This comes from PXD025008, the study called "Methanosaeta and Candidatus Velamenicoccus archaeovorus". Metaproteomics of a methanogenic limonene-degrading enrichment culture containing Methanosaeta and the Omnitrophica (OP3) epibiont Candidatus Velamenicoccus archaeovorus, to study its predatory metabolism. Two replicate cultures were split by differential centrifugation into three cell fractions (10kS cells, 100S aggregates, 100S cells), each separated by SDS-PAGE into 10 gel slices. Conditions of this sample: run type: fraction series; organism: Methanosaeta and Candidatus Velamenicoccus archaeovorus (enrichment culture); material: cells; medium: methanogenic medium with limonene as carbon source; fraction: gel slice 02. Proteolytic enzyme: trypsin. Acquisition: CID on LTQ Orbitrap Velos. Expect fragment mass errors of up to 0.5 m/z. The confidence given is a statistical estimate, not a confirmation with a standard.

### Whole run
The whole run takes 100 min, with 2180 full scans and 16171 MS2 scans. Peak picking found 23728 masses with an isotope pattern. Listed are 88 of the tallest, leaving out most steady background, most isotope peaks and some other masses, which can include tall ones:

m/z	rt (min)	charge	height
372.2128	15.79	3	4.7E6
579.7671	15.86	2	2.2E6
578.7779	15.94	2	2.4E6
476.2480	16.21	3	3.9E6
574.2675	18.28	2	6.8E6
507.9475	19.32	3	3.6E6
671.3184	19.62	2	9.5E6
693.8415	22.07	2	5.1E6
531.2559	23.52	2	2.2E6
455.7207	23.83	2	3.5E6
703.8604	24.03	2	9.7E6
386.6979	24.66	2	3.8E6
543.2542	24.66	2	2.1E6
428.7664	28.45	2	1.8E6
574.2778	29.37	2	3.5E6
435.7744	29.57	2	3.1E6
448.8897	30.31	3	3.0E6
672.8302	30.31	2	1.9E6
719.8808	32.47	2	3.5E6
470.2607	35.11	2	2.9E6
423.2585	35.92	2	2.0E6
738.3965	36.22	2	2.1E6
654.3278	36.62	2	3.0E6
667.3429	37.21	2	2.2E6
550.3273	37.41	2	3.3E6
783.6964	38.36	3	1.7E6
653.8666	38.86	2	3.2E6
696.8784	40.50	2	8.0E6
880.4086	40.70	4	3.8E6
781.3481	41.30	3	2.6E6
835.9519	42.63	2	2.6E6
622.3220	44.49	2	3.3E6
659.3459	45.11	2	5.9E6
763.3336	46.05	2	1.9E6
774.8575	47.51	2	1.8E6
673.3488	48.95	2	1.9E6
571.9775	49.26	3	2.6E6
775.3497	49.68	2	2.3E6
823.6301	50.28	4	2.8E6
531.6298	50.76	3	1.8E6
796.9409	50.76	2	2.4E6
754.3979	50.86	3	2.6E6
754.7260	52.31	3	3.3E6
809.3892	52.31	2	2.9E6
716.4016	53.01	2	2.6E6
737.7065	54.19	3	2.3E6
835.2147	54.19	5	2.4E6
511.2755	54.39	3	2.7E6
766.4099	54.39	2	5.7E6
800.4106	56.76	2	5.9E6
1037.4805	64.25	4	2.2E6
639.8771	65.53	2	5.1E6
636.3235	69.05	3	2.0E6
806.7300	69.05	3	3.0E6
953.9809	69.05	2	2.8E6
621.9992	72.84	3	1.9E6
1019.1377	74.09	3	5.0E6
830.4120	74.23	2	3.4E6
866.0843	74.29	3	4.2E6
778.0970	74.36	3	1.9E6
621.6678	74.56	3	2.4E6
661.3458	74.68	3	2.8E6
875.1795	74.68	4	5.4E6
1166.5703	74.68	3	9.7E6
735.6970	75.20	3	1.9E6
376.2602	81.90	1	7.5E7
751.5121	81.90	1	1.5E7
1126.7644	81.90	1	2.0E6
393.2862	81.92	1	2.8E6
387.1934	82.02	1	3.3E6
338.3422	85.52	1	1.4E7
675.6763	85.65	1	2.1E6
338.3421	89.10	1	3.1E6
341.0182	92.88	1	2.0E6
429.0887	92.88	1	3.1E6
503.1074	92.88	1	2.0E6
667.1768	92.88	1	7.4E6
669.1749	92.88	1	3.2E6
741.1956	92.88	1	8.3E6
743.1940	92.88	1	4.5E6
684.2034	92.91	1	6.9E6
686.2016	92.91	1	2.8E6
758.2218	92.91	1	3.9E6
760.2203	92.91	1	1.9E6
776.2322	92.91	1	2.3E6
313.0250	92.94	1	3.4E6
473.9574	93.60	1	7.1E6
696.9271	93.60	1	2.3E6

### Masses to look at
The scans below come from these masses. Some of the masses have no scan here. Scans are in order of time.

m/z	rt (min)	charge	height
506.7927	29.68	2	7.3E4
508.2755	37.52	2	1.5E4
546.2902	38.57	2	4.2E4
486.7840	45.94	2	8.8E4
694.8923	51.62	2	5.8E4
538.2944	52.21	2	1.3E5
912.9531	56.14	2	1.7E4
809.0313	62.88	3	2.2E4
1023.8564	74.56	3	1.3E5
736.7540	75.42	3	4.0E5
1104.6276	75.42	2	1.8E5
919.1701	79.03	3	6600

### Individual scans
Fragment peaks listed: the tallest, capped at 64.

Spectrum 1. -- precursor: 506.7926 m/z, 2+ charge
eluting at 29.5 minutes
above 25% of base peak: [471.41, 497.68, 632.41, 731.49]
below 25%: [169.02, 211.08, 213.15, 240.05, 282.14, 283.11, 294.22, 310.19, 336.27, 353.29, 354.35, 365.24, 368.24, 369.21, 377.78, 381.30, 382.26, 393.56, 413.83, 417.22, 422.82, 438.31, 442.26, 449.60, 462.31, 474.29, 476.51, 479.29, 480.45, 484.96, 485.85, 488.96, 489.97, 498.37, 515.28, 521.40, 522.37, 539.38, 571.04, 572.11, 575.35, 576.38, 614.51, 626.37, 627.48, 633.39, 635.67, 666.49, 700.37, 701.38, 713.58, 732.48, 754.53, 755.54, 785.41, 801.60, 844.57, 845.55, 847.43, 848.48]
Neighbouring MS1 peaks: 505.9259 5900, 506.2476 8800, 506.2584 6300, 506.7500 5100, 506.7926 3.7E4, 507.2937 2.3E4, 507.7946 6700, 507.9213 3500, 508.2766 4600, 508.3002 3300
Peptide matches:
  APLVGTGIER | 99%
Fragment assignments:
| m/z | ion |
|---|---|
| 632.41 | y6+ |
| 471.41 | y9++ |
| 497.68 | parent-H2O++ |
| 731.49 | y7+ |
| 381.30 | b4+ |
| 844.57 | y8+ |
| 633.39 | y6+ isotope |
| 353.29 | a4+ |
| 282.14 | b3+ |
| 474.29 | y4+ |
| 575.35 | y5+ |
| 732.48 | y7+ isotope |
| 422.82 | y8++ |
| 845.55 | y8+ isotope |
| 438.31 | b5+ |
| 539.38 | b6+ |
| 521.40 | b6-H2O+ |
| 417.22 | y3+ |
| 382.26 | b4+ isotope |
| 576.38 | y5+ isotope |

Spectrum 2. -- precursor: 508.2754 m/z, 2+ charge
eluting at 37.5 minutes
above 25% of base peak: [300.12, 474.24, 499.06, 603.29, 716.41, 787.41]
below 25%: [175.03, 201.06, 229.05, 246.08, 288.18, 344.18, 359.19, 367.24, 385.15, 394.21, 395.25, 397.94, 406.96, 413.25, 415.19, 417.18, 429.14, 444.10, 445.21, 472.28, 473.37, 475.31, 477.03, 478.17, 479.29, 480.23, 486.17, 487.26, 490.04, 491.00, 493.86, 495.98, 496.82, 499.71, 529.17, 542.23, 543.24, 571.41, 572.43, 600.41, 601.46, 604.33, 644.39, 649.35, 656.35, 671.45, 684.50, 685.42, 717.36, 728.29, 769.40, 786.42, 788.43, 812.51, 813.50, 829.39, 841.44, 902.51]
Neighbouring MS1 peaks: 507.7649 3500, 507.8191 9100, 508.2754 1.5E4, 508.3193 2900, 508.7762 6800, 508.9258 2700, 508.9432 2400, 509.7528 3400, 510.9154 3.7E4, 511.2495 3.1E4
Peptide matches:
  LDALEGEIR | 99%
Fragment assignments:
| m/z | ion |
|---|---|
| 499.06 | parent-H2O++ |
| 603.29 | y5+ |
| 474.24 | y4+ |
| 787.41 | y7+ |
| 300.12 | b3+ |
| 716.41 | y6+ |
| 542.23 | b5+ |
| 229.05 | b2+ |
| 413.25 | b4+ |
| 201.06 | a2+ |
| 604.33 | y5+ isotope |
| 788.43 | y7+ isotope |
| 394.21 | y7++ |
| 288.18 | y2+ |
| 769.40 | y7-H2O+ |
| 175.03 | y1+ |
| 902.51 | y8+ |
| 717.36 | y6+ isotope |
| 841.44 | b8+ |
| 728.29 | b7+ |
| 417.18 | y3+ |
| 475.31 | y4+ isotope |

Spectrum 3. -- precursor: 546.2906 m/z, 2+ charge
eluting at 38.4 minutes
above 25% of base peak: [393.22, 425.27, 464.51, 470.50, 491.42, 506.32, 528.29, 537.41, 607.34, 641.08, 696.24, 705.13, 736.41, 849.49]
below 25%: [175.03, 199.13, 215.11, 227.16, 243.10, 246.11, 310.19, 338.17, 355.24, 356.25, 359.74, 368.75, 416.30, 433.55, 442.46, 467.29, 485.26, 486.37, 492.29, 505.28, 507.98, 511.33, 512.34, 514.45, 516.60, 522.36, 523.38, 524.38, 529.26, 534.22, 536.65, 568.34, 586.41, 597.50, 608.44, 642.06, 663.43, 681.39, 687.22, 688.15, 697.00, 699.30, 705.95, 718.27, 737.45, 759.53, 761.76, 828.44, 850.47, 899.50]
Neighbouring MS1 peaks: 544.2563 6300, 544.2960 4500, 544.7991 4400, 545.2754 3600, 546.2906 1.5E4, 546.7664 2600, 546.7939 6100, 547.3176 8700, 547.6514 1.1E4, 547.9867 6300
Peptide matches:
  ELIETIM[+15.9949]AR | 99%
Fragment assignments:
| m/z | ion |
|---|---|
| 736.41 | y6+ |
| 607.34 | y5+ |
| 393.22 | y3+ |
| 849.49 | y7+ |
| 506.32 | y4+ |
| 537.41 | parent-H2O++ |
| 425.27 | y7++ |
| 243.10 | b2+ |
| 338.17 | b3-H2O+ |
| 681.39 | b6-H2O+ |
| 568.34 | b5-H2O+ |
| 467.29 | b4-H2O+ |
| 828.44 | b7-H2O+ |
| 416.30 | y7-H2O++ |
| 246.11 | y2+ |
| 215.11 | a2+ |
| 356.25 | b3+ |
| 485.26 | b4+ |
| 586.41 | b5+ |
| 737.45 | y6+ isotope |
| 368.75 | y6++ |
| 608.44 | y5+ isotope |
| 899.50 | b8-H2O+ |
| 699.30 | b6+ |
| 175.03 | y1+ |
| 850.47 | y7+ isotope |

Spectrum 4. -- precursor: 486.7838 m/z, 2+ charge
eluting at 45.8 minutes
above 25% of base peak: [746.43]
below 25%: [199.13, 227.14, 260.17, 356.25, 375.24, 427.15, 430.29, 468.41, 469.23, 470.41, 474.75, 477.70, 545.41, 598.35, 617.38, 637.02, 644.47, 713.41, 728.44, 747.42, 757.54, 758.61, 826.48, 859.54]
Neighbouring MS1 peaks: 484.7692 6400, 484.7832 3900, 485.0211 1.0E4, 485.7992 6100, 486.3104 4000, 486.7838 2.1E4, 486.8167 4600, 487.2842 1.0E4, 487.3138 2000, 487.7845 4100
Peptide matches:
  LIEELDLK | 99%
Fragment assignments:
| m/z | ion |
|---|---|
| 746.43 | y6+ |
| 199.13 | a2+ |
| 227.14 | b2+ |
| 617.38 | y5+ |
| 713.41 | b6+ |
| 747.42 | y6+ isotope |
| 260.17 | y2+ |
| 477.70 | parent-H2O++ |
| 728.44 | y6-H2O+ |
| 859.54 | y7+ |
| 356.25 | b3+ |
| 598.35 | b5+ |
| 375.24 | y3+ |
| 826.48 | b7+ |

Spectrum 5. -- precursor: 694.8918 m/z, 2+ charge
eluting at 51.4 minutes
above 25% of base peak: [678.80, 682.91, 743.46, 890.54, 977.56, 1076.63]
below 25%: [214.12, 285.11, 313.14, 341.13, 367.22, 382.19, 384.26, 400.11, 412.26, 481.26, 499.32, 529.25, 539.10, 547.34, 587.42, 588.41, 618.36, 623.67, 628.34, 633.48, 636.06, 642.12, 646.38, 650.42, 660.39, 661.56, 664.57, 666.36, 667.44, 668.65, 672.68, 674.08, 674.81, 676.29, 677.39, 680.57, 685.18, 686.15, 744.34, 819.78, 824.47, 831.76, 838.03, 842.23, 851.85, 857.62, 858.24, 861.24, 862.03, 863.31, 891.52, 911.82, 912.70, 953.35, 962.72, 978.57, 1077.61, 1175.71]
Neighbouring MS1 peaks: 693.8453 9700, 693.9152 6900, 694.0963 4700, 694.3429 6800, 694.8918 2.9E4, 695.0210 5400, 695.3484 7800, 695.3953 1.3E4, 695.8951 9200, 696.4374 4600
Peptide matches:
  AAAVVSFPVSAELK | 99%
Fragment assignments:
| m/z | ion |
|---|---|
| 977.56 | y9+ |
| 743.46 | y7+ |
| 1076.63 | y10+ |
| 890.54 | y8+ |
| 628.34 | b7-H2O+ |
| 646.38 | y6+ or b7+ |
| 1077.61 | y10+ isotope |
| 529.25 | y5-H2O+ |
| 412.26 | b5+ |
| 313.14 | b4+ |
| 499.32 | b6+ |
| 978.57 | y9+ isotope |
| 744.34 | y7+ isotope |
| 891.52 | y8+ isotope |
| 547.34 | y5+ |
| 481.26 | b6-H2O+ |
| 384.26 | a5+ |
| 588.41 | y11++ |
| 1175.71 | y11+ |
| 214.12 | b3+ |
| 824.47 | b9-H2O+ |
| 618.36 | a7+ |

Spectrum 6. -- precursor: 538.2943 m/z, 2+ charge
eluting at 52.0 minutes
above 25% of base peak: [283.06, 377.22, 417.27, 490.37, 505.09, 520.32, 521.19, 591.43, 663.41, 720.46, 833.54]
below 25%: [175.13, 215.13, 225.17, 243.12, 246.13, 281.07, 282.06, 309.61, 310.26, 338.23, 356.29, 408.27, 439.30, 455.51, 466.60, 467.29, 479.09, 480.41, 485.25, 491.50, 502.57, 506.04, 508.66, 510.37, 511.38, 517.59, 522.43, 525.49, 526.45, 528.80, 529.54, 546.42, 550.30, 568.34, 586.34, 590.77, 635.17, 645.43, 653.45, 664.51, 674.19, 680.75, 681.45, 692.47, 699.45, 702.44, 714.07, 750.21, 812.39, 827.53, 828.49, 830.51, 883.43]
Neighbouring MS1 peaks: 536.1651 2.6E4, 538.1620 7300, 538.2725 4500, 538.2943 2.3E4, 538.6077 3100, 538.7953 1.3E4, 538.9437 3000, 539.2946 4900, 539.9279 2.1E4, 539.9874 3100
Against scan 3, the neutral mass is about 15.99 Da lighter. The peaks in common include scan 3's b2+, b3+, b4+, b5+, b6+ and y1+. Shifted by that mass: that scan's y3+ to 377.22, y4+ to 490.37, y5+ to 591.43, y6+ to 720.46, y7+ to 833.54.
Peptide matches:
  ELIETIMAR | 99%
Fragment assignments:
| m/z | ion |
|---|---|
| 720.46 | y6+ |
| 591.43 | y5+ |
| 377.22 | y3+ |
| 833.54 | y7+ |
| 490.37 | y4+ |
| 417.27 | y7++ |
| 681.45 | b6-H2O+ |
| 243.12 | b2+ |
| 568.34 | b5-H2O+ |
| 338.23 | b3-H2O+ |
| 246.13 | y2+ or y4++ |
| 467.29 | b4-H2O+ |
| 408.27 | y7-H2O++ |
| 529.54 | parent-H2O++ |
| 215.13 | a2+ |
| 485.25 | b4+ |
| 699.45 | b6+ |
| 356.29 | b3+ |
| 586.34 | b5+ |
| 175.13 | y1+ |
| 702.44 | y6-H2O+ |
| 225.17 | b2-H2O+ |
| 491.50 | y4+ isotope |
| 830.51 | b7+ |

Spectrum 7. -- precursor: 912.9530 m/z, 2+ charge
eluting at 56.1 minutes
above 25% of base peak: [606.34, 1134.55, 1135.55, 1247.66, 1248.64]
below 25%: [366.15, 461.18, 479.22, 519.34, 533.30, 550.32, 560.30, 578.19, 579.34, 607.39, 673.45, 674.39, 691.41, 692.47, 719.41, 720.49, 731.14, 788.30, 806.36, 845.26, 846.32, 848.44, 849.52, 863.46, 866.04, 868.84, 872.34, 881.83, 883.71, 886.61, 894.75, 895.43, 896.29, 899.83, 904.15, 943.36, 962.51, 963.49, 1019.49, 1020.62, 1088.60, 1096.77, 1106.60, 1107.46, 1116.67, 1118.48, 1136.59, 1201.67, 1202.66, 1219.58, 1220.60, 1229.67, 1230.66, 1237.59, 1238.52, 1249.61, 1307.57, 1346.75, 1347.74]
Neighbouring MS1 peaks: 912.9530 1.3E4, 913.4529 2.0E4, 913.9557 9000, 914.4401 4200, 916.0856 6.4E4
Peptide matches:
  SYDLVLN[+0.9840]GNEISSGSIR | 98%
Fragment assignments:
| m/z | ion |
|---|---|
| 1134.55 | y11+ |
| 1247.66 | y12+ |
| 1135.55 | y11+ isotope |
| 1248.64 | y12+ isotope |
| 606.34 | y6+ |
| 578.19 | b5+ |
| 560.30 | b5-H2O+ |
| 691.41 | b6+ |
| 1346.75 | y13+ |
| 1219.58 | b11+ |
| 1019.49 | y10+ |
| 366.15 | b3+ |
| 719.41 | y7+ |
| 962.51 | y9+ |
| 673.45 | b6-H2O+ |
| 863.46 | b8+ |
| 479.22 | b4+ |
| 1347.74 | y13+ isotope |
| 963.49 | y9+ isotope |
| 607.39 | y6+ isotope |
| 1229.67 | y12-H2O+ |
| 519.34 | y5+ |
| 788.30 | b7-H2O+ |
| 461.18 | b4-H2O+ |
| 848.44 | y8+ |
| 1220.60 | b11+ isotope |
| 1106.60 | b10+ |
| 1202.66 | b11-NH3+ |
| 579.34 | b5+ isotope |
| 692.47 | b6+ isotope |
| 904.15 | parent-H2O++ |
| 1088.60 | b10-H2O+ |
| 674.39 | b6-H2O+ isotope |
| 720.49 | y7+ isotope |
| 806.36 | b7+ |
| 1107.46 | b10+ isotope |
| 1116.67 | y11-H2O+ |
| 1201.67 | b11-H2O+ |
| 849.52 | y8+ isotope |
| 550.32 | a5+ |

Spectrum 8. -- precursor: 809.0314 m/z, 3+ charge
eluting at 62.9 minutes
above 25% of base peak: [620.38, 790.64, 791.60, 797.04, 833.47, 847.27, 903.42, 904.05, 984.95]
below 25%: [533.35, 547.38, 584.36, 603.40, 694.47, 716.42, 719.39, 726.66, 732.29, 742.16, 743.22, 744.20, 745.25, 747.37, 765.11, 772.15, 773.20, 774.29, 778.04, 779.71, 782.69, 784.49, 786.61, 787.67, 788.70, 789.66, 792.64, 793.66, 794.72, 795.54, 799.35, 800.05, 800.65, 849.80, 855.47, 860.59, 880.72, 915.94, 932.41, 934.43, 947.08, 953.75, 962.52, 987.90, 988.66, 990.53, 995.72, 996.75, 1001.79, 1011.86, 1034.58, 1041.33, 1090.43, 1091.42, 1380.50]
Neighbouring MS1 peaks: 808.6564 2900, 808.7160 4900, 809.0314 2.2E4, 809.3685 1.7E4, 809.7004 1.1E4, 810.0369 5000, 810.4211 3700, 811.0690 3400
Peptide matches:
  INEDMLMDESSDIVNVSTEQR | 99%
Fragment assignments:
| m/z | ion |
|---|---|
| 903.42 | b16++ |
| 797.04 | b14++ |
| 620.38 | y5+ |
| 833.47 | y7+ |
| 847.27 | b7+ |
| 716.42 | b6+ |
| 947.08 | b17++ |
| 932.41 | y8+ |
| 747.37 | b13++ |
| 719.39 | y6+ |
| 1091.42 | b9+ |
| 732.29 | y13++ |
| 533.35 | y4+ |
| 1380.50 | b12+ |
| 962.52 | b8+ |
| 855.47 | y15++ |

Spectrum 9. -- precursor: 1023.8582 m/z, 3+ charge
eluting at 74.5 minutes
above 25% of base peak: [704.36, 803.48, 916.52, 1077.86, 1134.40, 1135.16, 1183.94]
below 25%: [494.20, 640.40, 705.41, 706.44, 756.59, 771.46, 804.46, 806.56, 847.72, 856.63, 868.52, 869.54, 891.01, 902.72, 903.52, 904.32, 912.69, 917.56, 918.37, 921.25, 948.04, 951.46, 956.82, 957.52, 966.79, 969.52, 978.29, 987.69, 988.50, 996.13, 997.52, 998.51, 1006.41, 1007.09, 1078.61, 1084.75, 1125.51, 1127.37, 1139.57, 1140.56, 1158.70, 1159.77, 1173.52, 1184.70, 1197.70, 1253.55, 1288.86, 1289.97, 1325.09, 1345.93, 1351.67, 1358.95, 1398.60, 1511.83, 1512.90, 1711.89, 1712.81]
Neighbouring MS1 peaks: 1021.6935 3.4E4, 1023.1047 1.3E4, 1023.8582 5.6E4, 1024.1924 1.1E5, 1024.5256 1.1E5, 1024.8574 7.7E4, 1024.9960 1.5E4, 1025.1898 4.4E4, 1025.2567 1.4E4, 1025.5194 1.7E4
Peptide matches:
  LPQGVEMIM[+15.9949]PGDNITVEAELIVPIAM[+15.9949]EK | 55%
  LPQGVEM[+15.9949]IMPGDNITVEAELIVPIAM[+15.9949]EK | 35%
The peaks do not settle the modification site.
Fragment assignments for the leading candidate:
| m/z | ion |
|---|---|
| 1134.40 | b21++ |
| 1183.94 | b22++ |
| 704.36 | y6+ |
| 1077.86 | b20++ |
| 803.48 | y7+ |
| 916.52 | y8+ |
| 705.41 | y6+ isotope |
| 804.46 | y7+ isotope |
| 917.56 | y8+ isotope |
| 847.72 | b16-H2O++ |
| 756.59 | b14++ |
| 921.25 | b17++ |
| 1711.89 | b16+ |
| 1712.81 | b16+ isotope |
| 868.52 | b8+ |
| 1511.83 | b14+ |
| 998.51 | b9-NH3+ |
| 997.52 | b9-H2O+ |
| 856.63 | b16++ |
| 494.20 | y4+ |
| 1158.70 | y10+ |
| 869.54 | b8+ isotope |
| 1398.60 | b13+ |
| 1512.90 | b14+ isotope |

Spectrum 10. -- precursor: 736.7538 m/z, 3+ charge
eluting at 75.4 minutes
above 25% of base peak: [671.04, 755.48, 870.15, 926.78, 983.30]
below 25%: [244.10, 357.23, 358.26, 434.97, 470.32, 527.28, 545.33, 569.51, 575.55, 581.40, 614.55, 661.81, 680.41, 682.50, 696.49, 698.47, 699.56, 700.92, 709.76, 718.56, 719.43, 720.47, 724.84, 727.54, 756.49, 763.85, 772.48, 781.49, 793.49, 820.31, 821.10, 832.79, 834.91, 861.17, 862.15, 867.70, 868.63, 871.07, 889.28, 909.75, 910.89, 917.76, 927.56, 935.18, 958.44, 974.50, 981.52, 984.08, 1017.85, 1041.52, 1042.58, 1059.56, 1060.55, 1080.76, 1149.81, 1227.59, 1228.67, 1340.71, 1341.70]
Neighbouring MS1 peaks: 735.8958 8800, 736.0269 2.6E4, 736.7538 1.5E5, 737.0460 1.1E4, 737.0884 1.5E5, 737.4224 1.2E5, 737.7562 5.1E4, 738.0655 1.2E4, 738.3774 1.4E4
Peptide matches:
  SSSGLLNLDATPAIIGEVLLPK | 99%
Fragment assignments:
| m/z | ion |
|---|---|
| 926.78 | b19++ |
| 870.15 | b18++ |
| 983.30 | b20++ |
| 755.48 | y7+ |
| 671.04 | b14++ |
| 357.23 | y3+ |
| 756.49 | y7+ isotope |
| 868.63 | y8+ |
| 575.55 | y11++ |
| 1059.56 | b11+ |
| 718.56 | b15-H2O++ |
| 1340.71 | b14+ |
| 1227.59 | b13+ |
| 958.44 | b10+ |
| 698.47 | y6+ |
| 889.28 | y17++ |
| 569.51 | y5+ |
| 614.55 | b13++ |
| 1341.70 | b14+ isotope |
| 772.48 | b8+ |
| 1041.52 | b11-H2O+ |
| 832.79 | y16++ |
| 1060.55 | b11+ isotope |
| 470.32 | y4+ |
| 699.56 | y6+ isotope |
| 1149.81 | y11+ |
| 1042.58 | b11-H2O+ isotope |
| 545.33 | b6+ |
| 981.52 | y9+ |
| 1228.67 | b13+ isotope |
| 358.26 | y3+ isotope |

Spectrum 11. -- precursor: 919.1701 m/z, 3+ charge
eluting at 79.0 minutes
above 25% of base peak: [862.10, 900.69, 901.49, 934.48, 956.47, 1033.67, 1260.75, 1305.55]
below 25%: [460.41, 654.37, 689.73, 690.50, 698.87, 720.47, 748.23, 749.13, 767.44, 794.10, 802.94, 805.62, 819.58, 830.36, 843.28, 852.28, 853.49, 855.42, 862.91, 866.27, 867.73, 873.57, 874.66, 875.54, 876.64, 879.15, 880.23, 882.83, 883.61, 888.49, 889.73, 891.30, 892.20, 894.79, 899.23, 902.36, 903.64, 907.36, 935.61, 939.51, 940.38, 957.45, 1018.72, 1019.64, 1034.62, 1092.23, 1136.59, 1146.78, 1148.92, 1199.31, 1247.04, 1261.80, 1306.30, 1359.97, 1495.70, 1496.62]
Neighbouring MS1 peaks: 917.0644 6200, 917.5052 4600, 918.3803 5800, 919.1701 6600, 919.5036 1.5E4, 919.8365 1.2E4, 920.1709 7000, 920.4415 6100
Peptide matches:
  LQNEPM[+15.9949]NIPETLVNLVDVFITLVK | 99%
Fragment assignments:
| m/z | ion |
|---|---|
| 900.69 | y16++ |
| 862.10 | b15++ |
| 956.47 | b8+ |
| 1033.67 | y9+ |
| 1305.55 | b23++ |
| 934.48 | y8+ |
| 1260.75 | y11+ |
| 957.45 | b8+ isotope |
| 1034.62 | y9+ isotope |
| 1148.92 | b20++ |
| 939.51 | b8-NH3+ |
| 1092.23 | b19++ |
| 720.47 | y6+ |
| 1199.31 | b21++ |
| 1018.72 | b18++ |
| 1261.80 | y11+ isotope |
| 819.58 | y7+ |
| 1146.78 | y10+ |
| 805.62 | b14++ |
| 843.28 | b7+ |
| 935.61 | y8+ isotope |
| 460.41 | y4+ |
| 940.38 | b8-NH3+ isotope |
| 1495.70 | b13+ |
| 1496.62 | b13+ isotope |
| 1359.97 | y12+ |
| 698.87 | b12++ |
| 852.28 | y15++ |

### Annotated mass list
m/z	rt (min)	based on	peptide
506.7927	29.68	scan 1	APLVGTGIER
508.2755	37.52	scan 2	LDALEGEIR
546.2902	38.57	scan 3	ELIETIM[+15.9949]AR
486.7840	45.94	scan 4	LIEELDLK
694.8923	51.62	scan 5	AAAVVSFPVSAELK
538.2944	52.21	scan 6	ELIETIMAR
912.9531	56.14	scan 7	SYDLVLN[+0.9840]GNEISSGSIR
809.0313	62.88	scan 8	INEDMLMDESSDIVNVSTEQR
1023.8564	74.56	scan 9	LPQGVEMIM[+15.9949]PGDNITVEAELIVPIAM[+15.9949]EK (site uncertain)
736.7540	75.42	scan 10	SSSGLLNLDATPAIIGEVLLPK
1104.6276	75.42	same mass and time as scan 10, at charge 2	SSSGLLNLDATPAIIGEVLLPK
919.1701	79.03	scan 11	LQNEPM[+15.9949]NIPETLVNLVDVFITLVK